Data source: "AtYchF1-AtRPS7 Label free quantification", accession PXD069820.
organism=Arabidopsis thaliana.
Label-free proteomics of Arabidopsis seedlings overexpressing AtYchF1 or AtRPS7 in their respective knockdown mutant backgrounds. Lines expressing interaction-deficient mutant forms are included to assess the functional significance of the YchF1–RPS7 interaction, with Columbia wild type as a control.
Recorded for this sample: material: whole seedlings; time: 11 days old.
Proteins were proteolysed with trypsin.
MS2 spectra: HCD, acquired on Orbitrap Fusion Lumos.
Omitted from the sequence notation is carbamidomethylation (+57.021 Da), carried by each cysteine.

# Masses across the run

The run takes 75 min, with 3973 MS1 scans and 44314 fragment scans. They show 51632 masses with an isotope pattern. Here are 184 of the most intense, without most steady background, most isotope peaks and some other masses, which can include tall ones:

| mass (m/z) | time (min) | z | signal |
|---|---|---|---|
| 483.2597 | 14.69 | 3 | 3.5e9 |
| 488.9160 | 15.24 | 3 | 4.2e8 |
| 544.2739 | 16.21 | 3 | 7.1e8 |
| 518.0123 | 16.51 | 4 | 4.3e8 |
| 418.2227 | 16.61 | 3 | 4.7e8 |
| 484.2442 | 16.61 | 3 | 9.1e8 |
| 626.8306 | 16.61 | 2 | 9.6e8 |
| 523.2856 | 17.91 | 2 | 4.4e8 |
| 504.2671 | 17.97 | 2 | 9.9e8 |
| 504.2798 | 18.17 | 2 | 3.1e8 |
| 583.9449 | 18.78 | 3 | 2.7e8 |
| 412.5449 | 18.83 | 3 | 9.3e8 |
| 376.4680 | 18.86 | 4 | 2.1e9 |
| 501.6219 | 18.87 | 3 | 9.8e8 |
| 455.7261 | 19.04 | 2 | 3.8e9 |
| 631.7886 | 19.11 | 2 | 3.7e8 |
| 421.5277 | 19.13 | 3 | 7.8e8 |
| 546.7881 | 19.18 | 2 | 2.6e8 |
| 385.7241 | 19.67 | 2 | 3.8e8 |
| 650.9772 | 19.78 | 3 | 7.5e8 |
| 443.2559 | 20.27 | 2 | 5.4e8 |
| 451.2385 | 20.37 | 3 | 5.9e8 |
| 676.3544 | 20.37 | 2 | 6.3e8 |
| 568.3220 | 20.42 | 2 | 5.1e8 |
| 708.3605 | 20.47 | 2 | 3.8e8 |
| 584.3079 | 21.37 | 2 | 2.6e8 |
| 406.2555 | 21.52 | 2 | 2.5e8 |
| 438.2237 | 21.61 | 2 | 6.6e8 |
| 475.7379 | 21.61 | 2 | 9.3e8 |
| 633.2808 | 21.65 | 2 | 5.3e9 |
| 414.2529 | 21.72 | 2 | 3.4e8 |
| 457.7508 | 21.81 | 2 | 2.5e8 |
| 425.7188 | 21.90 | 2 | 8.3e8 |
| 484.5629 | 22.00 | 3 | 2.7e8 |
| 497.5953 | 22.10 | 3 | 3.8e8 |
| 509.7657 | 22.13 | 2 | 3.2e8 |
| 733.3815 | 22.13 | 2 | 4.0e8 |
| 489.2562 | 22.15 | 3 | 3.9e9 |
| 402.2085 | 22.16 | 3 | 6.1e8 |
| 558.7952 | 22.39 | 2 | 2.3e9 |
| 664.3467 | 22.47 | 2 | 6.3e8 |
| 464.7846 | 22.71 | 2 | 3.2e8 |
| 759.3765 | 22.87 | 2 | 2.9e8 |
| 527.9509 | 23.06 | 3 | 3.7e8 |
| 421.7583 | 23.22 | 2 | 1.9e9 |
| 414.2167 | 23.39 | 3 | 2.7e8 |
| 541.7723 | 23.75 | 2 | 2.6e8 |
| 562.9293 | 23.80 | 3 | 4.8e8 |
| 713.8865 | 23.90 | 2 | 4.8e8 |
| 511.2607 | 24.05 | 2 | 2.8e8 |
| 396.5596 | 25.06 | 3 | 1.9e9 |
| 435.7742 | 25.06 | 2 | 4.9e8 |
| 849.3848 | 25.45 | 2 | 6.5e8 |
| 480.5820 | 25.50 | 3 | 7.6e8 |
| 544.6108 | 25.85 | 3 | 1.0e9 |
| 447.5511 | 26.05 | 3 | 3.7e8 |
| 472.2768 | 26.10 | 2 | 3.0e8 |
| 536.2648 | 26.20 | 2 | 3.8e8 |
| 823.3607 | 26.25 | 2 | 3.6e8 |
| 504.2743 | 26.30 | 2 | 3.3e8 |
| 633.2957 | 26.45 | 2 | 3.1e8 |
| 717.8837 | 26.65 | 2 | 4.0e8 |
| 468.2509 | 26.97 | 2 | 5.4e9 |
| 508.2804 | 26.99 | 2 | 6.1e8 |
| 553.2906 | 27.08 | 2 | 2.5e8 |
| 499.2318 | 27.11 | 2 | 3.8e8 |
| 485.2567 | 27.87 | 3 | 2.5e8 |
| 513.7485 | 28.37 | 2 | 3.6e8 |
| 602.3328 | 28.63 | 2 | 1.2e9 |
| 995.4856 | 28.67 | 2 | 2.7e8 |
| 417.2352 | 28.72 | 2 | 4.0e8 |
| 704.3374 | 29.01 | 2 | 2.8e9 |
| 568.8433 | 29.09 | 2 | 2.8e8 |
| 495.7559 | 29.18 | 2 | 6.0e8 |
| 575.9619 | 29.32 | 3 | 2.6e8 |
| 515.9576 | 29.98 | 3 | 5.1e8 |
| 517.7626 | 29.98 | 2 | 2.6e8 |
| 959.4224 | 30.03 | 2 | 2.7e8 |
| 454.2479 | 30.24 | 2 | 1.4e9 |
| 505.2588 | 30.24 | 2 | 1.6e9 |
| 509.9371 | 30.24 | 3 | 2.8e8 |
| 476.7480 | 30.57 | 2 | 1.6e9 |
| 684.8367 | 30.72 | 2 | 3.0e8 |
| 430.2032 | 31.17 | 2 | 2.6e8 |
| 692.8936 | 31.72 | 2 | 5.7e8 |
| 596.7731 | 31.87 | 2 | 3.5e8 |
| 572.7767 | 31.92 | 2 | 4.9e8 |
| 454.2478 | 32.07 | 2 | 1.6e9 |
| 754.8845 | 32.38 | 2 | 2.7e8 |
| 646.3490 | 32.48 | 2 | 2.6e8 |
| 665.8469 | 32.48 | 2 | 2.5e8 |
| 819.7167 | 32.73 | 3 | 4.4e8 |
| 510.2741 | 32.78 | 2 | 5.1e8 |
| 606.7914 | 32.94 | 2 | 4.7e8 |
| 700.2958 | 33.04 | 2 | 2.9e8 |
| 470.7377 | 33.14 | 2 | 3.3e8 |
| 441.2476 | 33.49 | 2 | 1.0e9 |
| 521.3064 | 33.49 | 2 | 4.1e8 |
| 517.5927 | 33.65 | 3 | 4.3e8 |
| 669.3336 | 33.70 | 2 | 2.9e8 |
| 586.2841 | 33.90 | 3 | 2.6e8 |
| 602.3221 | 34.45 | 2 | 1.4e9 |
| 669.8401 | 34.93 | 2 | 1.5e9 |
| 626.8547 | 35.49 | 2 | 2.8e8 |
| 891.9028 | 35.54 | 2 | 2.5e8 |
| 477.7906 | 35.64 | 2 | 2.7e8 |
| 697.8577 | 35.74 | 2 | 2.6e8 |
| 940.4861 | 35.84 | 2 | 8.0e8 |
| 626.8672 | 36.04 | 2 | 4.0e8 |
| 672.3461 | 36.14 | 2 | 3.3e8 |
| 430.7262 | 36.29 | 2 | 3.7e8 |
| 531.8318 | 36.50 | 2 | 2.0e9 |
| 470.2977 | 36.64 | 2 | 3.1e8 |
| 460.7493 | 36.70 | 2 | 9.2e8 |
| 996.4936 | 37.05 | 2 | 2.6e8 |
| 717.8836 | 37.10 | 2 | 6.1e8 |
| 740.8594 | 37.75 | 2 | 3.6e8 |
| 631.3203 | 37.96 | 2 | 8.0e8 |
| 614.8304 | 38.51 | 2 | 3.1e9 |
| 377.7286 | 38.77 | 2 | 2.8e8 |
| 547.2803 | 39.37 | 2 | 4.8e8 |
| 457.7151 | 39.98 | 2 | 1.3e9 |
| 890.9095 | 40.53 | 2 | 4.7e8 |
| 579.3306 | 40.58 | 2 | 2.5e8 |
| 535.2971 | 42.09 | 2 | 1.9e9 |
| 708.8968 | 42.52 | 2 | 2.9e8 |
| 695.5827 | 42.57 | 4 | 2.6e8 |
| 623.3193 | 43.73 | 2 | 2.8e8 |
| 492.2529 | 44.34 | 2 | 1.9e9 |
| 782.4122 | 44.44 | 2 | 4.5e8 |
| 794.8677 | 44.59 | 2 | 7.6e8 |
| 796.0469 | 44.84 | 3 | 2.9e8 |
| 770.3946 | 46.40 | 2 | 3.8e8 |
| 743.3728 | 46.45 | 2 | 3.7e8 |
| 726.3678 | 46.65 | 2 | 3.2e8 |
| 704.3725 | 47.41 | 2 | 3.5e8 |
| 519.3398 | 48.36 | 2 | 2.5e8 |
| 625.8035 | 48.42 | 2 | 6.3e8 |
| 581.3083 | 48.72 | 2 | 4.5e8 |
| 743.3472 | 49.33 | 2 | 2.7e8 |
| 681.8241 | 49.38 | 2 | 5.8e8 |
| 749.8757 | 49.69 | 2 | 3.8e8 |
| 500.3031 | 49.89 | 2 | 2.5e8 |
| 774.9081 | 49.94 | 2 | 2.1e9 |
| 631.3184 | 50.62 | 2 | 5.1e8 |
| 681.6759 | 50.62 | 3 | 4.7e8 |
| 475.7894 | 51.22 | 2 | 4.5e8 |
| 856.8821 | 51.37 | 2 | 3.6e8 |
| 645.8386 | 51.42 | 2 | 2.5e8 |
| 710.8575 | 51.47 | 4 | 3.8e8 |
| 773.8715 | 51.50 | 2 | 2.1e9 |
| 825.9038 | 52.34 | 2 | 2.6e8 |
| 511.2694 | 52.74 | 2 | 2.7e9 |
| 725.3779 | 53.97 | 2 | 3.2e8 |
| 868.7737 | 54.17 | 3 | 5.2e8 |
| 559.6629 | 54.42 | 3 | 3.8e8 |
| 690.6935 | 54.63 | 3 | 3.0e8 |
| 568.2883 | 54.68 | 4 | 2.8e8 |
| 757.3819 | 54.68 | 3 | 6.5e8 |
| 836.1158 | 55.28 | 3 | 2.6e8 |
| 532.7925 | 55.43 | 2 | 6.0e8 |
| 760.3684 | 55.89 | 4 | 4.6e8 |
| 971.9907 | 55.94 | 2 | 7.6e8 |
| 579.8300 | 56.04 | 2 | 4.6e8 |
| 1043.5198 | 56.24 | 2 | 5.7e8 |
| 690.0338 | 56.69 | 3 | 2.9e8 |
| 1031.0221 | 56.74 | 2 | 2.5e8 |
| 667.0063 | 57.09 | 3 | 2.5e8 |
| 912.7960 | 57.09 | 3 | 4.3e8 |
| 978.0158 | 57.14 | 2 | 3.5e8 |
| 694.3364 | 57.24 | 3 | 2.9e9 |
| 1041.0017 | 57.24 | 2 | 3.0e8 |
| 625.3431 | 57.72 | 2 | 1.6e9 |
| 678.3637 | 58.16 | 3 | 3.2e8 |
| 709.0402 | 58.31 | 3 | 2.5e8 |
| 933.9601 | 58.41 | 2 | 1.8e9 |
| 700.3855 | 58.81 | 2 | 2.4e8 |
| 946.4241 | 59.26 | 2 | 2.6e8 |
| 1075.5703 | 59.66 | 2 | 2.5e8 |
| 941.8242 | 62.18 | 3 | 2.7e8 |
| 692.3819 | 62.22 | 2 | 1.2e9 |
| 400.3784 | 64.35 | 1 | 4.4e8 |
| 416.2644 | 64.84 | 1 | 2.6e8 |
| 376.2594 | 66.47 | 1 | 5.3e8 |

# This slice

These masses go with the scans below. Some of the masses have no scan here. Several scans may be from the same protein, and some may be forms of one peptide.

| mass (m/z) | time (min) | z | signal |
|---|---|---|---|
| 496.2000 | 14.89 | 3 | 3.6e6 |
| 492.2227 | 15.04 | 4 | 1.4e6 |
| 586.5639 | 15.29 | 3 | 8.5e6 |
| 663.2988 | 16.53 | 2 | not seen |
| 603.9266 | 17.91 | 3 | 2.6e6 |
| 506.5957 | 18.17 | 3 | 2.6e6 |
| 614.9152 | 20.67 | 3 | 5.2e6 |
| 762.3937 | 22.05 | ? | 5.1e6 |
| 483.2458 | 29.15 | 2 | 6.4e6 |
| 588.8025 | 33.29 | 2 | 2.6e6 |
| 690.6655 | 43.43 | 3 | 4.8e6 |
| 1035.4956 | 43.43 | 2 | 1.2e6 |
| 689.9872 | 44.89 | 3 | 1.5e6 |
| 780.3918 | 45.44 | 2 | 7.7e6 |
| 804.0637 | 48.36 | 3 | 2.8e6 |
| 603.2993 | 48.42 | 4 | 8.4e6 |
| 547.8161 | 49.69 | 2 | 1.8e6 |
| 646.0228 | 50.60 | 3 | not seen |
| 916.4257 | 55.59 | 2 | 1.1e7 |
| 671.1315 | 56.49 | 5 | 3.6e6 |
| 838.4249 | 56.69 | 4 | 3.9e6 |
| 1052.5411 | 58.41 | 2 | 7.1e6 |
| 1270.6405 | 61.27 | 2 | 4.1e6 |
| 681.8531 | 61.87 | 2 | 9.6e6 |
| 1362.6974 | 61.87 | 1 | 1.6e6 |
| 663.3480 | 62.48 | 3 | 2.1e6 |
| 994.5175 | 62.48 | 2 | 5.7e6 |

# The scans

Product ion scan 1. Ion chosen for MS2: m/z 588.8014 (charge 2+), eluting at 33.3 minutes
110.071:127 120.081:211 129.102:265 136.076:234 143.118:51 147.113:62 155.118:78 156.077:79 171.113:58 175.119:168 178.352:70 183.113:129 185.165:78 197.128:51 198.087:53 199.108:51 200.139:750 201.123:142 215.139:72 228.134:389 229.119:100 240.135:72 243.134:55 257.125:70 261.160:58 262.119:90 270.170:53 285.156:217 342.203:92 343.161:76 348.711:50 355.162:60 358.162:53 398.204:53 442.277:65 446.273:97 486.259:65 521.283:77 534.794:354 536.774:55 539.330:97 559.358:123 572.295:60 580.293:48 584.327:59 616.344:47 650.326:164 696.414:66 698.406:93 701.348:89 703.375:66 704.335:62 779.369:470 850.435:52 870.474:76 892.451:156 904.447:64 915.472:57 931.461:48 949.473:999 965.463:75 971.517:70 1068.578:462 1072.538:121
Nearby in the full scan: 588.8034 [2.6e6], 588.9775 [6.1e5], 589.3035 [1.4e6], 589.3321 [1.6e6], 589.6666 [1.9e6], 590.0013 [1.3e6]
Ion assignments:
* 949.473 = y8
* 200.139 = a2
* 779.369 = y6
* 228.134 = b2
* 285.156 = b3
* 120.081 = imm F
* 175.119 = y1
* 650.326 = y5
* 892.451 = y7
* 521.283 = y4
* 215.139 = int(IE-CO)
* 171.113 = int(LG)
* 243.134 = int(IE)
* 143.118 = int(LG-CO)
* 931.461 = b8
* 580.293 = p-NH3++
Interpretation: NLGIEEQFAR [90%]
Source protein: PB1 domain-containing protein (AN1_LOCUS7164, A0A654EQW2)
Likely also present: KELDLVPTSSHLSLAR, 3+, precursor 589.33. Ions: y4 446.273, b4 486.259, y5 559.358, y6 696.414, b6 698.406, y8 870.474, y10 1068.578

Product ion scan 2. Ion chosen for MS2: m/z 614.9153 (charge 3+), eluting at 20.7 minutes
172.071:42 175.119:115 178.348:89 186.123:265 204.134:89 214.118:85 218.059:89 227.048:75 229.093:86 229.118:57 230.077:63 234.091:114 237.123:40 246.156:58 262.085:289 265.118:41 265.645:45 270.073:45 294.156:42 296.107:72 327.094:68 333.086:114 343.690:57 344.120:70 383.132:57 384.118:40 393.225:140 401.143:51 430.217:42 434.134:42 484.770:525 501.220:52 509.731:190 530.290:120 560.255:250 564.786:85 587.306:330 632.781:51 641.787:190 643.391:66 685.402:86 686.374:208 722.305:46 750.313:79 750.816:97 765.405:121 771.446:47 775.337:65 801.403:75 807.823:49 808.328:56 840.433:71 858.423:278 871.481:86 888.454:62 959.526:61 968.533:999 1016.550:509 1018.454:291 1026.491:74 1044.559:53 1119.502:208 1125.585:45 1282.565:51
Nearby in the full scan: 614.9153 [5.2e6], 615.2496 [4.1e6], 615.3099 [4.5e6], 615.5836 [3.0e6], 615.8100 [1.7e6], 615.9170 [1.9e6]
Ion assignments:
* 587.306 = y5
* 1018.454 = y9
* 858.423 = y8
* 560.255 = y10++
* 686.374 = y6
* 1119.502 = y10
* 641.787 = y11++
* 509.731 = y9++
* 393.225 = y3
* 175.119 = y1
* 333.086 = int(DGC)
* 750.816 = y13++ isotope
* 218.059 = int(GC)
* 229.093 = b3
* 750.313 = y13++
* 801.403 = y7
* 344.120 = b4
* 327.094 = b4-NH3
* 230.077 = int(ND)
* 246.156 = y2
* 343.690 = y6++
* 383.132 = b5-H2O
* 808.328 = y14++ isotope
* 501.220 = y9-NH3++
* 1282.565 = y11
* 632.781 = y11-H2O++
* 401.143 = b5
* 807.823 = y14++
* 265.645 = y4++
* 172.071 = int(GN)
* 294.156 = y5++
* 434.134 = int(TCGD)
* 265.118 = int(YT)
* 237.123 = int(YT-CO)
* 384.118 = b5-NH3
Interpretation: GGNDGCYTCGDVGHFAR [99%]
Source protein: Cold shock protein 1 (CSP1, O65639)
Likely also present: TCPWLRPDGK, 2+, precursor 615.31. Ions: y2 204.134, b2 262.085, y6 685.402, y7 871.481, y8 968.533, b8 1026.491

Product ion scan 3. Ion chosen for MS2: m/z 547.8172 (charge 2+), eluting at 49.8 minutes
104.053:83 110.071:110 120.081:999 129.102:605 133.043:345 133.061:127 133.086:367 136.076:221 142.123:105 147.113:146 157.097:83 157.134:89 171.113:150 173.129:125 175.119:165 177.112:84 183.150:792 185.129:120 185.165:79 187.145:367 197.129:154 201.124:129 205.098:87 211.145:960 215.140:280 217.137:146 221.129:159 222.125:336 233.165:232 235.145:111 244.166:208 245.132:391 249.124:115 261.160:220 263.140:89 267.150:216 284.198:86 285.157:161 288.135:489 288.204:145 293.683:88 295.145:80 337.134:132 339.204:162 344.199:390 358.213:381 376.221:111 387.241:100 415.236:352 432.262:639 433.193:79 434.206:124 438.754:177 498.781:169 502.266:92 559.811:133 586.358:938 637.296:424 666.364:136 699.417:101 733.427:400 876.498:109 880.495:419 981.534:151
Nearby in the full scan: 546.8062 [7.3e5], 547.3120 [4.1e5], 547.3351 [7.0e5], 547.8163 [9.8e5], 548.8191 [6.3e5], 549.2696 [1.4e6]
Ion assignments:
* 120.081 = imm F
* 586.358 = y5
* 129.102 = y1-H2O
* 880.495 = y7
* 733.427 = y6
* 344.199 = b3-H2O
* 358.213 = y3-H2O
* 187.145 = a2
* 215.140 = b2
* 339.204 = int(PIQ)
* 197.129 = b2-H2O
* 981.534 = y8
* 147.113 = y1
* 376.221 = y3
* 293.683 = y5++
Interpretation: LTFFPIQTK [99%]
Source protein: Aminopeptidase P2 (APP2, Q8RY11)

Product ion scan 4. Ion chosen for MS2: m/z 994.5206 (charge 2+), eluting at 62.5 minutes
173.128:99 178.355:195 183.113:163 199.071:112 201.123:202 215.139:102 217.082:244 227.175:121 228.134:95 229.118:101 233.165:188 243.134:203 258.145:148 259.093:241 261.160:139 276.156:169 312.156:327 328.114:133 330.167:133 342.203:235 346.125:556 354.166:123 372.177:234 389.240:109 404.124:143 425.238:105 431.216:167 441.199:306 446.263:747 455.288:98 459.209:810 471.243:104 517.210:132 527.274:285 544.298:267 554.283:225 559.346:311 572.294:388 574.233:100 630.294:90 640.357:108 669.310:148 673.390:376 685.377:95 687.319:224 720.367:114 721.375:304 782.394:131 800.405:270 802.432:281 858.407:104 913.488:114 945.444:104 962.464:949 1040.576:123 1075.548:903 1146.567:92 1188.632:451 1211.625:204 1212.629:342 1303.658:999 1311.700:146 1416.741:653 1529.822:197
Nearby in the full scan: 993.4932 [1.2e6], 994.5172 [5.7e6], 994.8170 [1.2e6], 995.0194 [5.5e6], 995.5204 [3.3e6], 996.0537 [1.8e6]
Ion assignments:
* 1303.658 = y11
* 962.464 = y8
* 1075.548 = y9
* 459.209 = b4
* 446.263 = y4
* 1416.741 = y12
* 346.125 = int(SEE)
* 1188.632 = y10
* 572.294 = b5
* 673.390 = y6
* 312.156 = b3-H2O
* 559.346 = y5
* 441.199 = b4-H2O
* 802.432 = y7
* 800.405 = b7
* 544.298 = a5
* 217.082 = int(SE)
* 259.093 = int(EE)
* 342.203 = int(LLD)
* 372.177 = int(EEL)
* 554.283 = b5-H2O
* 243.134 = int(EL)
* 201.123 = b2
* 1529.822 = y13
* 276.156 = y2
* 431.216 = a4
* 183.113 = b2-H2O
* 258.145 = y2-H2O
* 404.124 = int(CEN)
* 330.167 = b3
* 328.114 = int(SEE-H2O)
* 517.210 = int(LCEN)
* 782.394 = b7-H2O
* 354.166 = int(EEL-H2O)
* 227.175 = int(LL)
* 913.488 = b8
* 199.071 = int(SE-H2O)
* 389.240 = y3
* 945.444 = y8-NH3
* 471.243 = int(ELLD)
* 215.139 = int(EL-CO)
* 229.118 = int(LD)
* 173.128 = a2
* 455.288 = int(LLDL)
* 685.377 = b6
* 228.134 = int(NL)
Interpretation: LSEELLDLLCENLGLEK [99%]
Source protein: 1-aminocyclopropane-1-carboxylate oxidase 4 (ACO4, Q06588)

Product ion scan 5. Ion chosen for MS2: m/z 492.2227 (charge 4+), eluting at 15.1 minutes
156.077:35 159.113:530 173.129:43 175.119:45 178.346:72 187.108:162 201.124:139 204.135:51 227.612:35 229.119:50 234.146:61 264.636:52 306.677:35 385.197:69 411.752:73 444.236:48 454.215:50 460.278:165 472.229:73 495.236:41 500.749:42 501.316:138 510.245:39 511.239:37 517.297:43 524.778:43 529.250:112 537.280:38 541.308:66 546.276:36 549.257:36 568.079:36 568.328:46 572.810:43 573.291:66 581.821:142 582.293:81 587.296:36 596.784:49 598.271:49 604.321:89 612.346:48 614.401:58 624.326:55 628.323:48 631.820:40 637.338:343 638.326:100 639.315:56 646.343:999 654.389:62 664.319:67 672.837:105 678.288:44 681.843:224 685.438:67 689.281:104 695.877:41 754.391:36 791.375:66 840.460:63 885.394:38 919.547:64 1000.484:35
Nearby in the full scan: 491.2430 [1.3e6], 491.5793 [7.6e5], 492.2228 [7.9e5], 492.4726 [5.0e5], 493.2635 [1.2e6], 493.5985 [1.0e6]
Ion assignments:
* 529.250 = b7
* 689.281 = b8
* 472.229 = b6
* 385.197 = b5
* 541.308 = y5
* 840.460 = y8
* 654.389 = y6
* 234.146 = y2
* 454.215 = b6-H2O
* 444.236 = a6
* 500.749 = y9++
* 511.239 = b7-H2O
* 549.257 = y10-NH3++
* 227.612 = b6-H2O++
* 1000.484 = y9
* 156.077 = b4-NH3++
Interpretation: RGGGGSGCYNCGELGHISK [99%]
Source protein: Cold shock protein 1 (CSP1, O65639)

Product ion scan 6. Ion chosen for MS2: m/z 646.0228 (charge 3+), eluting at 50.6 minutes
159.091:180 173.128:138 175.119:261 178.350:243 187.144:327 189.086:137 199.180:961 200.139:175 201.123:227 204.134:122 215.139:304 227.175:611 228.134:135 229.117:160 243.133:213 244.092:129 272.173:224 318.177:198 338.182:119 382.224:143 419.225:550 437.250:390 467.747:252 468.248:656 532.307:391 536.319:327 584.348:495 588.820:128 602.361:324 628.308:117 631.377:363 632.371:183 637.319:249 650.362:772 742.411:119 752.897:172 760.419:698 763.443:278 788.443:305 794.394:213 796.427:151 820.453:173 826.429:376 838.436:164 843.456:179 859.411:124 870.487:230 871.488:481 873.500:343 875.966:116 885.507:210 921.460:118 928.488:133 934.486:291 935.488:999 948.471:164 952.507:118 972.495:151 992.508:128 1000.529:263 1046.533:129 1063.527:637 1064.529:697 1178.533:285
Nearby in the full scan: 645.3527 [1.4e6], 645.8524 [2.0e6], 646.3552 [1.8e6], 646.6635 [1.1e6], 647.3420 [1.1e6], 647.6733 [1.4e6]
Ion assignments:
* 935.488 = b9
* 650.362 = b6
* 760.419 = y7
* 468.248 = b9++
* 419.225 = y4
* 532.307 = y5
* 437.250 = b4
* 631.377 = y6
* 873.500 = y8
* 536.319 = b5
* 763.443 = b7
* 318.177 = y3
* 820.453 = b8
* 382.224 = b7++
* 1046.533 = b10-NH3
* 588.820 = b11++
* 204.134 = y2
* 742.411 = y7-H2O
* 338.182 = b3
Interpretation: HSIVVNLGDQLEVITNGK [99%]
Source protein: 1-aminocyclopropane-1-carboxylate oxidase 4 (ACO4, Q06588)

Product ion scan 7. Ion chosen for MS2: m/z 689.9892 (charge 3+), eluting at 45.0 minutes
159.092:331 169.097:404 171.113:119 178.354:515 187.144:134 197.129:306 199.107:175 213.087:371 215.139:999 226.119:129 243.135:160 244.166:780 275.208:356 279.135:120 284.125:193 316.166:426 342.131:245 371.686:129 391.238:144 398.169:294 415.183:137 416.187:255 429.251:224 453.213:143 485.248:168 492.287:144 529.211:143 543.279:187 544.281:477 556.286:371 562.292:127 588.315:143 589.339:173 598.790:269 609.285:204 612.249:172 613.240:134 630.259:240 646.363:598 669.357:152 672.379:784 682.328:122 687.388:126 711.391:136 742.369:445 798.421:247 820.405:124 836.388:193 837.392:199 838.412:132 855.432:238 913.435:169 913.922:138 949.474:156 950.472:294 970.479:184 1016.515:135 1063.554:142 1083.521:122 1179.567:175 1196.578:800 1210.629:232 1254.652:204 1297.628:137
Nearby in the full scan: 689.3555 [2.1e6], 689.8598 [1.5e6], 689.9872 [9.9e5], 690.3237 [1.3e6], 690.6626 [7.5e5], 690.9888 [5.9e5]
Ion assignments:
* 215.139 = a2
* 1196.578 = y10
* 742.369 = y6
* 556.286 = y5
* 159.092 = imm W
* 398.169 = int(PDAN)
* 598.790 = y10++
* 342.131 = int(PED)
* 630.259 = int(PDANMT)
* 284.125 = int(PDA)
* 970.479 = y8
* 485.248 = y4
* 243.135 = b2
* 529.211 = int(PDANM)
* 1297.628 = y11
* 838.412 = y7-NH3
* 371.686 = y6++
Interpretation: ELPDANMTPEDLWANHSK [90%]
Source protein: Phototropin-1 (PHOT1, O48963)

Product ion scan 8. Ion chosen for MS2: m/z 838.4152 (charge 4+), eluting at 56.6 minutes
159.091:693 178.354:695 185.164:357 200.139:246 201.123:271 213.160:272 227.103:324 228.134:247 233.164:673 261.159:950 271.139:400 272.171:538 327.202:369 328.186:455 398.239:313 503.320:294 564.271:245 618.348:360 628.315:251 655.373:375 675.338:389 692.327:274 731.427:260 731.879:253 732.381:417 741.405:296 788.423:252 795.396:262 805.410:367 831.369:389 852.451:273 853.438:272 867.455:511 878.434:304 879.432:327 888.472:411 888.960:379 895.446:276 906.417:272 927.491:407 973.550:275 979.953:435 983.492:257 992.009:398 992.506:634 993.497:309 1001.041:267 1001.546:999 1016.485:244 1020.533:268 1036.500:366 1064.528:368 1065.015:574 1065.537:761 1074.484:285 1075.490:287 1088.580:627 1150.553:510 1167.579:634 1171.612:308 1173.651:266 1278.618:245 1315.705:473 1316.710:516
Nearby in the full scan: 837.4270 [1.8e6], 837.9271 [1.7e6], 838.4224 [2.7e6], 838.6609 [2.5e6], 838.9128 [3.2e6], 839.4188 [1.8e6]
Ion assignments:
* 1065.537 = y18++
* 159.091 = imm W
* 992.506 = y17++ isotope
* 1167.579 = y20++
* 927.491 = y16++
* 992.009 = y17++
* 831.369 = b7
* 618.348 = y5
* 503.320 = y4
* 1075.490 = b9 isotope
* 1074.484 = b9
* 973.550 = y8
* 1173.651 = y10
* 731.427 = y6
* 983.492 = y17-NH3++
Interpretation: IKDACENWGFFECVNHGISLELLDKVEK [90%]
Source protein: 1-aminocyclopropane-1-carboxylate oxidase 4 (ACO4, Q06588)

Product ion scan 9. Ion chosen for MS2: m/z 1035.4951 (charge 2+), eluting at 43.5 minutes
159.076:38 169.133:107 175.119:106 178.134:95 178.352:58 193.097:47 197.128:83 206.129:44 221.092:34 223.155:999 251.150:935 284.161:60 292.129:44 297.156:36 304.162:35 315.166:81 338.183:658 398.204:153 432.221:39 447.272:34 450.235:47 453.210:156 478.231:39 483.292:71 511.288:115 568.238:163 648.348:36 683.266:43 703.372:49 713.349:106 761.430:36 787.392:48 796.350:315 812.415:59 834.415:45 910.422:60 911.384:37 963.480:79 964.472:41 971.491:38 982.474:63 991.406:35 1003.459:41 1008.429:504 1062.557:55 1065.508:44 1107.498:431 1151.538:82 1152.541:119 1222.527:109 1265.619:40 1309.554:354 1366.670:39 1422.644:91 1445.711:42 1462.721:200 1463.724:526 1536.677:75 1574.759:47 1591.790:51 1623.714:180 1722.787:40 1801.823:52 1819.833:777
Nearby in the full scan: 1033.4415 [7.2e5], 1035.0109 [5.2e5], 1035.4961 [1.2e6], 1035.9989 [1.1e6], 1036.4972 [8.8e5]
Ion assignments:
* 223.155 = a2
* 251.150 = b2
* 1819.833 = y16
* 338.183 = y2
* 1008.429 = y8
* 1107.498 = y9
* 1309.554 = y11
* 796.350 = y6
* 1623.714 = y14
* 568.238 = y4
* 453.210 = y3
* 398.204 = int(PVSN)
* 511.288 = int(PVSNI)
* 1222.527 = y10
* 169.133 = int(PV-CO)
* 175.119 = y1
* 1422.644 = y12
* 197.128 = int(PV)
* 315.166 = int(SNI)
* 963.480 = b9
* 1536.677 = y13
* 910.422 = y16++
* 284.161 = int(PVS)
* 1062.557 = b10
* 1801.823 = y16-H2O
* 683.266 = y5
* 1722.787 = y15
* 911.384 = y7
* 297.156 = int(SNI-H2O)
* 648.348 = b6
* 761.430 = b7
* 991.406 = y8-NH3
* 447.272 = b4
Interpretation: HLPVSNISDVPDLDDDYR [99%]
Source protein: 1-aminocyclopropane-1-carboxylate oxidase 4 (ACO4, Q06588)

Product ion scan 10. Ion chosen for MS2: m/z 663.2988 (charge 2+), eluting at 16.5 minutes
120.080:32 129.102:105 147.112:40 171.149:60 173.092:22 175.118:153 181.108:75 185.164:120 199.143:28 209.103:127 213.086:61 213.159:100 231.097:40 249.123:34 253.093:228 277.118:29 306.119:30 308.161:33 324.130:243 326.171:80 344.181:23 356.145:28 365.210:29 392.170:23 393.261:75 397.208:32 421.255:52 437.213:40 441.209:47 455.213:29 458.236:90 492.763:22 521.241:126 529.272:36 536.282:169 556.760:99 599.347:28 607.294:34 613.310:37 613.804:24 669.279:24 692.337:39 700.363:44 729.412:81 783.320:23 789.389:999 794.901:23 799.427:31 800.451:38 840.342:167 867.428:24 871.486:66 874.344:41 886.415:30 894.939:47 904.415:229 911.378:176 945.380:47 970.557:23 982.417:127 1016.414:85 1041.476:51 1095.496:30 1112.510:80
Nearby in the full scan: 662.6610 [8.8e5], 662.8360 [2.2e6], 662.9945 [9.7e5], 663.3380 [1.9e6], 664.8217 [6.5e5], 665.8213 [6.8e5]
Ion assignments:
* 911.378 = y8
* 840.342 = y7
* 175.118 = y1
* 982.417 = y9
* 326.171 = b3-H2O
* 213.086 = b2-H2O
* 231.097 = b2
* 397.208 = b4-H2O
* 1095.496 = y10
* 669.279 = y5
* 344.181 = b3
* 392.170 = y3
* 783.320 = y6
Interpretation: ETLAAGNNYCGR [99%]
Source protein: Phototropin-1 (PHOT1, O48963)
Likely also present: VIAHDPYAPADR, 2+, precursor 662.84. Ions: b2 213.159, b4 421.255, y4 458.236, y5 529.272, b5 536.282, y6 692.337, y7 789.389, b8 867.428, y8 904.415, y9 1041.476, y10 1112.510

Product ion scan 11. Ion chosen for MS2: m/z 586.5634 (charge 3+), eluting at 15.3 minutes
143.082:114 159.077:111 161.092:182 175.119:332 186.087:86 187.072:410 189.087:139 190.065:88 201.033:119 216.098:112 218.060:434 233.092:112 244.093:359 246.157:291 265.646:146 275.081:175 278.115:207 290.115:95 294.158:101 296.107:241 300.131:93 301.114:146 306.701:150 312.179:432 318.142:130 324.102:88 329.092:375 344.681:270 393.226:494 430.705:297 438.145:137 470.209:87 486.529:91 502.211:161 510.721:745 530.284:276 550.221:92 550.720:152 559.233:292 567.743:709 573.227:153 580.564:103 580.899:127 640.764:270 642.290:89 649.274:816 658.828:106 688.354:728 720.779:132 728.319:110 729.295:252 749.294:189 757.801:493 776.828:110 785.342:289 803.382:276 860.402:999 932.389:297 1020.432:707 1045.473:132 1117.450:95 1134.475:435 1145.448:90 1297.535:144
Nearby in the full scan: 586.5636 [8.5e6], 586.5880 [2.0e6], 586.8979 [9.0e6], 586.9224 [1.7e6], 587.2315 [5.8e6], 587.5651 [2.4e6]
Ion assignments:
* 860.402 = y8
* 649.274 = y11++
* 510.721 = y9++
* 688.354 = y6
* 567.743 = y10++
* 1020.432 = y9
* 393.226 = y3
* 757.801 = y13++
* 1134.475 = y10
* 218.060 = int(GC)
* 187.072 = int(GE)
* 244.093 = b3
* 175.119 = y1
* 430.705 = y8++
* 559.233 = y10-NH3++
* 246.157 = y2
* 803.382 = y7
* 530.284 = y4
* 344.681 = y6++
* 640.764 = y11-NH3++
* 729.295 = y12++
* 296.107 = int(CY-CO)
* 278.115 = int(YN)
* 749.294 = y13-NH3++
* 275.081 = int(NC)
* 502.211 = y9-NH3++
* 301.114 = b4
* 265.646 = y4++
* 1297.535 = y11
* 438.145 = int(CYN)
* 720.779 = y12-NH3++
* 580.899 = p-H2O+++ isotope
* 216.098 = a3
* 159.077 = int(TG)
* 580.564 = p-H2O+++
* 294.158 = y5++
* 1117.450 = y10-NH3
* 190.065 = int(GC-CO)
* 324.102 = int(CY)
Interpretation: GGEGCYNCGDTGHFAR [99%]
Source protein: Cold shock protein 1 (CSP1, O65639)

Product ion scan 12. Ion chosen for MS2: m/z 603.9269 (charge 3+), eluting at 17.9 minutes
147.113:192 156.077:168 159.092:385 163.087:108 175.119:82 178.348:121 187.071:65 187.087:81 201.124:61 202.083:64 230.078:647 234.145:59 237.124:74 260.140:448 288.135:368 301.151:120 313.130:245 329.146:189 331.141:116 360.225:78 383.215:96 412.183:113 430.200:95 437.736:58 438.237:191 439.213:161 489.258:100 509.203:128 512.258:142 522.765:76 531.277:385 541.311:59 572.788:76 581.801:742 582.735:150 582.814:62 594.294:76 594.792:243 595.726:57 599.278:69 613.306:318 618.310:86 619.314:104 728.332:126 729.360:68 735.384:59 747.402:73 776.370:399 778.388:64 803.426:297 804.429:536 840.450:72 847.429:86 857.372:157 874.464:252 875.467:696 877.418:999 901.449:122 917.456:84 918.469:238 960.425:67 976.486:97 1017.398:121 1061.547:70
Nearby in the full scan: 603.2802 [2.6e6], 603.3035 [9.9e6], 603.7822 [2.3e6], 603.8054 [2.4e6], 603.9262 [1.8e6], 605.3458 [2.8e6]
Relative to scan 5, this peptide measures about 156.10 Da lighter. Recurring here: that scan's y2, y5 and y8.
Ion assignments:
* 147.113 = y1
* 383.215 = y7-H2O++
* 840.450 = y8
* 234.145 = y2
* 541.311 = y5
Interpretation: GGGGSGCYNCGELGHISK [60%] or another sequence or form [40%]
Source protein: Cold shock protein 1 (CSP1, O65639), if the peptide is right

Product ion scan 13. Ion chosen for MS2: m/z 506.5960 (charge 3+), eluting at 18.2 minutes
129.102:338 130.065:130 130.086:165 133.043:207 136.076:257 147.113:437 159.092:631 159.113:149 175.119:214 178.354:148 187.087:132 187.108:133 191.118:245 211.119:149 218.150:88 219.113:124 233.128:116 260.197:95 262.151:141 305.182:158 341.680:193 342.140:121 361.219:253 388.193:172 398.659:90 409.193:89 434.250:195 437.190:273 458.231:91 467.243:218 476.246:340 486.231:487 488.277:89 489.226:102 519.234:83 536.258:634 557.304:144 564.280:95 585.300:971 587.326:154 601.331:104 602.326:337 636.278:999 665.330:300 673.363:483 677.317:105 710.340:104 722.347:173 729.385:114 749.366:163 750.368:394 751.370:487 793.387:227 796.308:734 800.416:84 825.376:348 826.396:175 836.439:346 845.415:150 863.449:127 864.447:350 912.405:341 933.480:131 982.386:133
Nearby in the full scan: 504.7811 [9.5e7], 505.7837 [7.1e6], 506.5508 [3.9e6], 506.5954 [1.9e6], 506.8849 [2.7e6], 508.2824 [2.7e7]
Ion assignments:
* 585.300 = b5
* 486.231 = b4
* 673.363 = y7
* 147.113 = y1
* 129.102 = y1-H2O
* 602.326 = y6
* 665.330 = b6-NH3
* 136.076 = imm Y
* 467.243 = y9++
* 341.680 = b6++
* 130.086 = y1-NH3
* 845.415 = b7
* 211.119 = b2-NH3
* 159.113 = y3++
* 557.304 = a5
* 933.480 = y9
* 260.197 = y2
Interpretation: AREEVPYANGNGLK [99%]
Source protein: Serine/arginine-rich splicing factor RSZ22 (RSZ22, O81126)
Likely also present: GHNGAVWCCDVSR, 3+, precursor 506.55. Ions: y1 175.119, y2 262.151, y3 361.219, b5 437.190, y4 476.246, b6 536.258, y5 636.278, y6 796.308, y7 982.386

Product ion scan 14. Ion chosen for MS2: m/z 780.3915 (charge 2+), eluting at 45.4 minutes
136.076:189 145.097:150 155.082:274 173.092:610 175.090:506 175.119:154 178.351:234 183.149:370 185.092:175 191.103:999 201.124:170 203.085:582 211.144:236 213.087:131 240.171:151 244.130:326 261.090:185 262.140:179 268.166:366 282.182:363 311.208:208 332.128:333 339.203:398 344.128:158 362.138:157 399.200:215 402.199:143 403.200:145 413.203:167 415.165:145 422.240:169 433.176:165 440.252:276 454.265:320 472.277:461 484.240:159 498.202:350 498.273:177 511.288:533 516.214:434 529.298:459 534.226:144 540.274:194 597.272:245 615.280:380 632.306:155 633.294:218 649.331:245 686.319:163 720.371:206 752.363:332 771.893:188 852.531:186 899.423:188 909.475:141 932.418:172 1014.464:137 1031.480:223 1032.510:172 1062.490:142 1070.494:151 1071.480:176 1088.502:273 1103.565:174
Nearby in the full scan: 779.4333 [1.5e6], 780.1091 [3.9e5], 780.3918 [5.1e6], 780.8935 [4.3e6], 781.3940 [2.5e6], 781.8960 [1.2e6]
Ion assignments:
* 191.103 = y2
* 173.092 = y2-H2O
* 203.085 = b2
* 511.288 = y6-H2O
* 175.090 = a2
* 472.277 = y5
* 529.298 = y6
* 516.214 = b5-H2O
* 339.203 = int(GPLA)
* 615.280 = b6-H2O
* 183.149 = int(PL-CO)
* 268.166 = int(GPL)
* 282.182 = int(PLA)
* 332.128 = b3
* 244.130 = y3-H2O
* 454.265 = y5-H2O
* 155.082 = int(GP)
* 1088.502 = b11
* 211.144 = int(PL)
* 1031.480 = b10
* 633.294 = b6
* 399.200 = int(VANN)
* 261.090 = int(ME)
* 262.140 = y3
* 1071.480 = b11-NH3
* 932.418 = b9
* 201.124 = int(TV)
* 433.176 = b4
* 686.319 = b7-H2O
* 344.128 = int(MET-H2O)
* 362.138 = int(MET)
* 1070.494 = b11-H2O
* 415.165 = b4-H2O
* 534.226 = b5
* 909.475 = y10-H2O
* 1014.464 = b10-NH3
Interpretation: AMETTVANNVGPLATA [99%]
Source protein: 1-aminocyclopropane-1-carboxylate oxidase 4 (ACO4, Q06588)

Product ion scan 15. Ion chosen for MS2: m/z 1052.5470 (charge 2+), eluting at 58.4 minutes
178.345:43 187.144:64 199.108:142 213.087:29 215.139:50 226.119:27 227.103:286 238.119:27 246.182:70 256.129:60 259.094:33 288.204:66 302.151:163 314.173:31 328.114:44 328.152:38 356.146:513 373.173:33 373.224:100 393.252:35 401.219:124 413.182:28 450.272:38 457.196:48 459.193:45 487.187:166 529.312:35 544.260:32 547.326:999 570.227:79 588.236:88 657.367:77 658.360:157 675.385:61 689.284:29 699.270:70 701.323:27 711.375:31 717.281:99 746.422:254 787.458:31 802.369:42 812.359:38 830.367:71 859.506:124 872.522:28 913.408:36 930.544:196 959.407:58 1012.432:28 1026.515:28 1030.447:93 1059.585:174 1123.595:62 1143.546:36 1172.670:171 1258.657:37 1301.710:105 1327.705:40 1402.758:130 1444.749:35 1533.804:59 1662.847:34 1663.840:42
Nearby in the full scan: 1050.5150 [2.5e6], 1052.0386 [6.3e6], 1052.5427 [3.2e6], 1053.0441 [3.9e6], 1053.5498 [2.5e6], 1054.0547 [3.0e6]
Ion assignments: nothing assigned
Interpretation: no confident match

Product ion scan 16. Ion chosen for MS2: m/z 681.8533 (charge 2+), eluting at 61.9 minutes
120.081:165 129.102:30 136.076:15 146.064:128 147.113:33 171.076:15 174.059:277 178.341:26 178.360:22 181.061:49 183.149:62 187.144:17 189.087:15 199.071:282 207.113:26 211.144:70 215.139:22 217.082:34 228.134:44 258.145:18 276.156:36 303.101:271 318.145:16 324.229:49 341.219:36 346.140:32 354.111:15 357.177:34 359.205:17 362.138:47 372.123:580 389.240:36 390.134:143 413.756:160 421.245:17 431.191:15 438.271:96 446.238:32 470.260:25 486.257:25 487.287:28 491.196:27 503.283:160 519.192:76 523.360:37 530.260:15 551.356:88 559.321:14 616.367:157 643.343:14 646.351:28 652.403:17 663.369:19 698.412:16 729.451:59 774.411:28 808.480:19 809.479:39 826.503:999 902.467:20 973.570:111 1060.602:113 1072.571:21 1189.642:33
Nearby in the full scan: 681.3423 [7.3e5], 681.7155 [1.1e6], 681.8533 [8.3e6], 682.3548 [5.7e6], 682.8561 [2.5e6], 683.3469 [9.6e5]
Ion assignments:
* 826.503 = y7
* 372.123 = b3-H2O
* 199.071 = int(ES-H2O)
* 174.059 = b1
* 303.101 = b2
* 120.081 = imm F
* 503.283 = y4
* 413.756 = y7++
* 616.367 = y5
* 390.134 = b3
* 146.064 = a1
* 1060.602 = y9
* 973.570 = y8
* 438.271 = int(PIIN)
* 551.356 = int(PIINL)
* 519.192 = b4-H2O
* 211.144 = int(PI)
* 183.149 = int(PI-CO)
* 729.451 = y6
* 324.229 = int(PII)
* 362.138 = a3
* 228.134 = int(IN)
* 809.479 = y7-NH3
* 389.240 = y3
* 276.156 = y2
* 341.219 = int(IIN)
* 217.082 = int(ES)
* 357.177 = int(NLE)
* 147.113 = y1
* 1189.642 = y10
* 129.102 = y1-H2O
* 487.287 = y8++
* 486.257 = y4-NH3
* 470.260 = int(INLE)
* 258.145 = y2-H2O
* 189.087 = int(ES-CO)
Interpretation: (ac)-MESFPIINLEK [99%]
Source protein: 1-aminocyclopropane-1-carboxylate oxidase 4 (ACO4, Q06588)
Likely also present: ITPDFAVLLGLQQSLSPSR, 3+, precursor 681.38. Ions: b2 215.139, y3 359.205, y4 446.238, y5 559.321, y6 646.351, y7 774.411, y8 902.467, y10 1072.571

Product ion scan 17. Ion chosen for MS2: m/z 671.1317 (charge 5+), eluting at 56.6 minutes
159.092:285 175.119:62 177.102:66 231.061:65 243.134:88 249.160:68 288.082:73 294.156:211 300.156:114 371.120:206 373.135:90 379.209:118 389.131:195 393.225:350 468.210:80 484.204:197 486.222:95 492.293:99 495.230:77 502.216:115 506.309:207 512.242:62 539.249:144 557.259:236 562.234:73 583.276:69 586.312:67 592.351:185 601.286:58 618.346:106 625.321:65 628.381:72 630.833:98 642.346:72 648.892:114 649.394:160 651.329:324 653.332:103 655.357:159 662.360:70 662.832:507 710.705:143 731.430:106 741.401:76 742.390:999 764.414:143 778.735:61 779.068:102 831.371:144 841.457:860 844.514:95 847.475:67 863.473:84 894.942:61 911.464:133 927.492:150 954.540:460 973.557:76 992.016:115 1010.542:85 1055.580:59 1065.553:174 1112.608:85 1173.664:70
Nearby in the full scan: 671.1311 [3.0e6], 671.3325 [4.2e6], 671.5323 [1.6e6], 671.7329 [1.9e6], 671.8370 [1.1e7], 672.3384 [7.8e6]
Ion assignments:
* 159.092 = imm W
* 1065.553 = y18++
* 927.492 = y16++
* 831.371 = b7
* 710.705 = y18+++
* 992.016 = y17++
* 731.430 = y6
* 618.346 = y5
* 779.068 = y20+++ isotope
* 844.514 = y7
* 973.557 = y8
* 1173.664 = y10
* 847.475 = y15++
* 778.735 = y20+++
Interpretation: IKDACENWGFFECVNHGISLELLDKVEK at M+1 [90%]
Source protein: 1-aminocyclopropane-1-carboxylate oxidase 4 (ACO4, Q06588)

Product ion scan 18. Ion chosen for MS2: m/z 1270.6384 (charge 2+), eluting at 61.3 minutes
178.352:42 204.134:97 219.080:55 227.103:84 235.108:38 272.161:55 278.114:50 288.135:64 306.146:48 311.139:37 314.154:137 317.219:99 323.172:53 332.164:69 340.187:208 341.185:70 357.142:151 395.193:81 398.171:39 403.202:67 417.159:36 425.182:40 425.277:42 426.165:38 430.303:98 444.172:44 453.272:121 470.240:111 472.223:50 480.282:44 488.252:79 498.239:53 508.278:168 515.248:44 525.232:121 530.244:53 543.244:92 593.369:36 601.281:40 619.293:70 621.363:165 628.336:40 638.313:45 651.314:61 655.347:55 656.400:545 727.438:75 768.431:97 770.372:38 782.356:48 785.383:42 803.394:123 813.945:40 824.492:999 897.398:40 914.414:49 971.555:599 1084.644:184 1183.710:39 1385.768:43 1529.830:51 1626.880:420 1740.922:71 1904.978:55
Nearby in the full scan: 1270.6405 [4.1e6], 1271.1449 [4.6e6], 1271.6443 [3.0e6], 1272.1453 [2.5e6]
Ion assignments:
* 824.492 = y8
* 971.555 = y9
* 656.400 = y6
* 1626.880 = y16
* 340.187 = int(PEL)
* 1084.644 = y10
* 508.278 = int(PAPEL)
* 621.363 = int(PAPELI)
* 357.142 = int(PGSD)
* 314.154 = b3-H2O
* 453.272 = int(PELI)
* 317.219 = y3
* 430.303 = y4
* 204.134 = y2
* 543.244 = int(PGSDSV)
* 227.103 = int(PE)
* 395.193 = int(PAPE)
* 727.438 = y7
* 1740.922 = y17
* 619.293 = b6-H2O
* 332.164 = b3
* 403.202 = b4
* 288.135 = int(ASF-H2O)
* 219.080 = b2
* 272.161 = int(SIA)
* 1529.830 = y15
* 278.114 = int(YN)
* 472.223 = b5-H2O
* 914.414 = b8
* 782.356 = b7-H2O
* 306.146 = int(ASF)
* 444.172 = int(PGSDS)
* 1385.768 = y13
* 813.945 = y16++
* 425.182 = int(FYN)
* 398.171 = int(SFY)
* 1183.710 = y11
* 235.108 = int(SF)
* 311.139 = int(FY)
Interpretation: MSIASFYNPGSDSVIFPAPELIGK [99%]
Source protein: 1-aminocyclopropane-1-carboxylate oxidase 4 (ACO4, Q06588)

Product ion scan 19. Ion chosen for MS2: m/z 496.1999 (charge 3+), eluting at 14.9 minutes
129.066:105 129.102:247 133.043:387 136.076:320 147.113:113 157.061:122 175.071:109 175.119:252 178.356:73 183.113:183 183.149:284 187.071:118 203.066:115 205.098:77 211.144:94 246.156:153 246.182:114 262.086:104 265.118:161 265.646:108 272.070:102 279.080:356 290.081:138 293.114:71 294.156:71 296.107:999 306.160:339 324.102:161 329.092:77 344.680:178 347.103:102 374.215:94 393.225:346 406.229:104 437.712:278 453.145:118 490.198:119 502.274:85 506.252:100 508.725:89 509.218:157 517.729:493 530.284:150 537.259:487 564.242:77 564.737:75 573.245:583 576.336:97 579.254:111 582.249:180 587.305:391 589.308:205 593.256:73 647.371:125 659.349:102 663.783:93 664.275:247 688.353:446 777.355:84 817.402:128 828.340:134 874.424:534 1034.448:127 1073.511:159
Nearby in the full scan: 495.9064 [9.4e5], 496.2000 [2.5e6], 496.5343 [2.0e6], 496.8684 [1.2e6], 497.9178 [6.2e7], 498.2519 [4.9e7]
Ion assignments:
* 296.107 = a2
* 573.245 = y10-H2O++
* 874.424 = y8
* 517.729 = y9++
* 688.353 = y6
* 587.305 = y5
* 133.043 = a1
* 393.225 = y3
* 136.076 = imm Y
* 437.712 = y8++
* 175.119 = y1
* 582.249 = y10++
* 344.680 = y6++
* 265.118 = int(YE-CO)
* 324.102 = b2
* 509.218 = y9-NH3++
* 246.156 = y2
* 530.284 = y4
* 290.081 = int(EC)
* 817.402 = y7
* 1034.448 = y9
* 490.198 = p-H2O+++
* 453.145 = b3
* 187.071 = int(GE)
* 265.646 = y4++
* 262.086 = int(EC-CO)
* 347.103 = int(ECG)
* 272.070 = int(EC-H2O)
* 663.783 = y11++
* 508.725 = y9-H2O++
* 329.092 = int(ECG-H2O)
* 294.156 = y5++
* 293.114 = int(YE)
Interpretation: CYECGETGHFAR [99%]
Source protein: Serine/arginine-rich splicing factor RSZ22 (RSZ22, O81126)

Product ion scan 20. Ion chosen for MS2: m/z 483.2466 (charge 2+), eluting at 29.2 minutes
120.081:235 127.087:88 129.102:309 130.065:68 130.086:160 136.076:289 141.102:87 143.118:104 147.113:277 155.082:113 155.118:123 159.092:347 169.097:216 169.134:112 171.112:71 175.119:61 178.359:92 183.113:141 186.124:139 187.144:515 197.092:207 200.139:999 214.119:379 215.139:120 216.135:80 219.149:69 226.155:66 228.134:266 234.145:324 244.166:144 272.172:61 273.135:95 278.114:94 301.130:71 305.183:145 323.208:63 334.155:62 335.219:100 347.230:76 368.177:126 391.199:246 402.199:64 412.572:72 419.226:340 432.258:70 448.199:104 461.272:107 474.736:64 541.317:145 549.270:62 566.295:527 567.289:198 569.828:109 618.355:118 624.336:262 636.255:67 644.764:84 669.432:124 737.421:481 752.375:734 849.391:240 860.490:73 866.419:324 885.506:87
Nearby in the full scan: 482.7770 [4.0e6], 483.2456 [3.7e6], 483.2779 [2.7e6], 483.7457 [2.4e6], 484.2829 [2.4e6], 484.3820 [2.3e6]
Ion assignments:
* 752.375 = y6
* 566.295 = y5
* 214.119 = b2
* 159.092 = imm W
* 419.226 = y4
* 234.145 = y2
* 866.419 = y7
* 129.102 = y1-H2O
* 147.113 = y1
* 849.391 = y7-NH3
* 120.081 = imm F
* 197.092 = b2-NH3
* 130.086 = y1-NH3
* 305.183 = y3
* 186.124 = a2
* 368.177 = y6-NH3++
* 448.199 = int(NWF)
* 273.135 = int(NW-CO)
* 216.135 = y2-H2O
* 301.130 = int(NW)
* 474.736 = p-NH3++
* 402.199 = y4-NH3
* 334.155 = int(WF)
* 549.270 = y5-NH3
Interpretation: VNWFNASK [99%]
Source protein: Cold shock protein 1 (CSP1, O65639)
Likely also present: NILYNISK, 2+, precursor 482.78. Ions: b2 228.134, y3 347.230, y4 461.272, y5 624.336, y6 737.421

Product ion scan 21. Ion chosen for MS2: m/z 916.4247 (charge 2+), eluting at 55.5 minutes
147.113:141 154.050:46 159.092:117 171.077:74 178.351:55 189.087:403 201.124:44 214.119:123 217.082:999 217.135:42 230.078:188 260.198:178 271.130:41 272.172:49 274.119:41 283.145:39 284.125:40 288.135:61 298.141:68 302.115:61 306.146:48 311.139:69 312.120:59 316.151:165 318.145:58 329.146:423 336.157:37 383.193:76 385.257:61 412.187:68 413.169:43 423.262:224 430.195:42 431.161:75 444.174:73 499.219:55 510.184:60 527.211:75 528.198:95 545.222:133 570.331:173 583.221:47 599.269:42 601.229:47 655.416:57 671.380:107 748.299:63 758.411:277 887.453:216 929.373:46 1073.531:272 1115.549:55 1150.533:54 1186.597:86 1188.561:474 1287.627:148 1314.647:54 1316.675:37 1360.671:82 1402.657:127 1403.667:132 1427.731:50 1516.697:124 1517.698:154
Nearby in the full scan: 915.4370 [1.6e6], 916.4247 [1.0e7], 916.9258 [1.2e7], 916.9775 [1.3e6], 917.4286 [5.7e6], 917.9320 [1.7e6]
Ion assignments:
* 217.082 = b2
* 1188.561 = y9
* 329.146 = int(VND)
* 189.087 = a2
* 758.411 = y6
* 1073.531 = y8
* 423.262 = y3
* 887.453 = y7
* 230.078 = int(ND)
* 260.198 = y2
* 570.331 = y4
* 316.151 = b3
* 1517.698 = y12 isotope
* 1287.627 = y10
* 147.113 = y1
* 545.222 = b5
* 1403.667 = y11 isotope
* 1402.657 = y11
* 1516.697 = y12
* 214.119 = int(VN)
* 159.092 = imm W
* 671.380 = y5
* 528.198 = b5-NH3
* 431.161 = int(DWE)
* 527.211 = b5-H2O
* 444.174 = int(NDVD)
* 311.139 = int(FY)
* 412.187 = b4-H2O
* 298.141 = b3-H2O
* 302.115 = int(DW)
* 318.145 = int(STF-H2O)
* 499.219 = int(STFY)
* 413.169 = b4-NH3
* 430.195 = b4
* 274.119 = int(DW-CO)
* 283.145 = int(FY-CO)
* 336.157 = int(STF)
Interpretation: SEVNDVDWESTFYLK [99%]
Source protein: 1-aminocyclopropane-1-carboxylate oxidase 4 (ACO4, Q06588)

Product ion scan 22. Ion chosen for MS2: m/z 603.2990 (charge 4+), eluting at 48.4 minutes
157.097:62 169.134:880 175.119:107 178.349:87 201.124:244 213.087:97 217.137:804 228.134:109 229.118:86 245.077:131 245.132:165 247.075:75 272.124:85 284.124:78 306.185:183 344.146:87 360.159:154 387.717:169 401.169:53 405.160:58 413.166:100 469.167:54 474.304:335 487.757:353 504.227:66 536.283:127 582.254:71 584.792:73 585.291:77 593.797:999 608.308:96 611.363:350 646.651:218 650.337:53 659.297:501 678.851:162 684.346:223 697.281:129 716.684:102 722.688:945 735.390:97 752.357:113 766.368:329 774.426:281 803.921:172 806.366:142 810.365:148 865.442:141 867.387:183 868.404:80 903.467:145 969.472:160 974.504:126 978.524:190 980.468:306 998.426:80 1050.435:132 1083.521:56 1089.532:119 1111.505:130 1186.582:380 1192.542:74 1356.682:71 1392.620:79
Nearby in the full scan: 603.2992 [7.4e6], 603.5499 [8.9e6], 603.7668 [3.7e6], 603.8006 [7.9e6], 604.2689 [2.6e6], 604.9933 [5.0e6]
Ion assignments:
* 593.797 = y10++
* 722.688 = y19+++
* 217.137 = a2
* 1186.582 = y10
* 487.757 = y8++
* 611.363 = y5
* 474.304 = y4
* 766.368 = y20+++
* 774.426 = y6
* 201.124 = int(SI)
* 684.346 = y18+++
* 646.651 = y17+++
* 306.185 = y5++
* 803.921 = y14++
* 387.717 = y6++
* 245.132 = b2
* 678.851 = y12++
* 969.472 = y17++
* 360.159 = b3
* 903.467 = y7
* 1111.505 = b10
* 536.283 = y14+++
* 974.504 = y8
* 1089.532 = y9
* 175.119 = y1
* 413.166 = int(PDAE)
* 213.087 = int(PD)
* 735.390 = y13++
* 608.308 = y16+++
* 344.146 = int(DID)
* 229.118 = int(DI)
* 284.124 = int(PDA)
* 585.291 = y10-H2O++ isotope
* 247.075 = int(MD)
* 584.792 = y10-H2O++
* 1356.682 = y12
* 1083.521 = y19++
* 469.167 = int(DSEH)
* 650.337 = y11++
Interpretation: LMDIDSEHLGIPDAEYHSIVR [99%]
Source protein: Proliferating cellular nuclear antigen 1 (PCNA, Q9M7Q7) (or a close relative)

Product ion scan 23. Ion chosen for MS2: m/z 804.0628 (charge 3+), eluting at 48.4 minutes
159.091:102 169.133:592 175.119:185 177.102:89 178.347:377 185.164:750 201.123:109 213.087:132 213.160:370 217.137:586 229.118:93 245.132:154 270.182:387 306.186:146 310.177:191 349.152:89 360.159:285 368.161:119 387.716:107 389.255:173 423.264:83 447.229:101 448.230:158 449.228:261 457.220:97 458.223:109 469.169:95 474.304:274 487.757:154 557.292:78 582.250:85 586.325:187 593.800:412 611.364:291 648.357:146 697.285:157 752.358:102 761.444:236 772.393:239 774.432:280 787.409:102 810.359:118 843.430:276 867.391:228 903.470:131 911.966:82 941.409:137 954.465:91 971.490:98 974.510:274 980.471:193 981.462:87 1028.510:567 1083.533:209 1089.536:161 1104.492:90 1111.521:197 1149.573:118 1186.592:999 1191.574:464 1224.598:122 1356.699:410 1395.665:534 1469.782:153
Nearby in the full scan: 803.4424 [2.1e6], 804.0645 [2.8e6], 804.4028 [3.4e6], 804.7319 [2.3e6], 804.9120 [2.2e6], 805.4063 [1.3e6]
The same neutral mass as scan 22, at another charge and at about the same time. Recurring here: scan 22's y7, y8, y8++, y9, y10, y10++, y12 and y19++.
Ion assignments:
* 1186.592 = y10
* 217.137 = a2
* 593.800 = y10++
* 1356.699 = y12
* 611.364 = y5
* 360.159 = b3
* 774.432 = y6
* 474.304 = y4
* 974.510 = y8
* 1083.533 = y19++
* 1111.521 = b10
* 175.119 = y1
* 1089.536 = y9
* 245.132 = b2
* 487.757 = y8++
* 1469.782 = y13
* 306.186 = y5++
* 941.409 = b8
* 903.470 = y7
* 1224.598 = b11
* 387.716 = y6++
* 469.169 = int(DSEH)
* 911.966 = y16++
Interpretation: LMDIDSEHLGIPDAEYHSIVR [99%]
Source protein: Proliferating cellular nuclear antigen 1 (PCNA, Q9M7Q7) (or a close relative)
Likely also present: IVGFYGQAGEYLYK, 2+, precursor 804.41. Ions: b2 213.160, b3 270.182, y2 310.177, y3 423.264, y4 586.325, y6 772.393, y7 843.430, y8 971.490, y9 1028.510, y10 1191.574, y12 1395.665

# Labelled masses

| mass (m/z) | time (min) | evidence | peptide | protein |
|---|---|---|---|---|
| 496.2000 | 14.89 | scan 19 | CYECGETGHFAR | RSZ22 |
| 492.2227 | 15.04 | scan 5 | RGGGGSGCYNCGELGHISK | CSP1 |
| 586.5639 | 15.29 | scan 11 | GGEGCYNCGDTGHFAR | CSP1 |
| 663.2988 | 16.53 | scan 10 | ETLAAGNNYCGR | PHOT1 |
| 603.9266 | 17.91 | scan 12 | GGGGSGCYNCGELGHISK (uncertain) | CSP1, if the peptide is right |
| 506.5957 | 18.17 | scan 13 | AREEVPYANGNGLK | RSZ22 |
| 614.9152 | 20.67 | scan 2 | GGNDGCYTCGDVGHFAR | CSP1 |
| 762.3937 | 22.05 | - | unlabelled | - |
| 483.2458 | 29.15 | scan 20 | VNWFNASK | CSP1 |
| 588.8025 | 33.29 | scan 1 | NLGIEEQFAR | PB1 domain-containing protein (A0A654EQW2) |
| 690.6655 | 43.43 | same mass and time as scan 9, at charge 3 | HLPVSNISDVPDLDDDYR | ACO4 |
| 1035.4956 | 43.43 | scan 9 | HLPVSNISDVPDLDDDYR | ACO4 |
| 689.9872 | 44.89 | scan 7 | ELPDANMTPEDLWANHSK | PHOT1 |
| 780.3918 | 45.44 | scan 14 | AMETTVANNVGPLATA | ACO4 |
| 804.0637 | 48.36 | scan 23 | LMDIDSEHLGIPDAEYHSIVR | PCNA (or a close relative) |
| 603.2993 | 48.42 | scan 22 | LMDIDSEHLGIPDAEYHSIVR | PCNA (or a close relative) |
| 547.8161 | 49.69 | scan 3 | LTFFPIQTK | APP2 |
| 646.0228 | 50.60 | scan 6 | HSIVVNLGDQLEVITNGK | ACO4 |
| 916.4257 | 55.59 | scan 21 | SEVNDVDWESTFYLK | ACO4 |
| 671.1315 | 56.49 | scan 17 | IKDACENWGFFECVNHGISLELLDKVEK at M+1 | ACO4 |
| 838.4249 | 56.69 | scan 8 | IKDACENWGFFECVNHGISLELLDKVEK | ACO4 |
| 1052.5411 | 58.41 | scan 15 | unlabelled | - |
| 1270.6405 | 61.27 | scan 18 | MSIASFYNPGSDSVIFPAPELIGK | ACO4 |
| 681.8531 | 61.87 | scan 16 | (ac)-MESFPIINLEK | ACO4 |
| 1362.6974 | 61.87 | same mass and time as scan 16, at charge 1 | (ac)-MESFPIINLEK | ACO4 |
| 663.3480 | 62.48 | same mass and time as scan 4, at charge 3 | LSEELLDLLCENLGLEK | ACO4 |
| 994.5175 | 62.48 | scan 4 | LSEELLDLLCENLGLEK | ACO4 |

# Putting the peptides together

- Scans 2, 5, 11 and 20: 4 peptides of Cold shock protein 1 (CSP1, O65639). These scans cover residues 15-22, 95-113, 130-145 and 195-211 of its 299 residues. Scan 12 may belong here too.
- Scans 4, 6, 8, 9, 14, 16, 17, 18 and 21: 8 peptides of 1-aminocyclopropane-1-carboxylate oxidase 4 (ACO4, Q06588). These scans cover residues 1-11, 24-51, 79-111, 124-140, 211-228, 246-269 and 308-323 of its 323 residues.
- Scans 7 and 10: 2 peptides of Phototropin-1 (PHOT1, O48963). These scans cover residues 252-263 and 614-631 of its 996 residues.
- Scans 13 and 19: 2 peptides of Serine/arginine-rich splicing factor RSZ22 (RSZ22, O81126). These scans cover residues 101-112 and 180-193 of its 200 residues.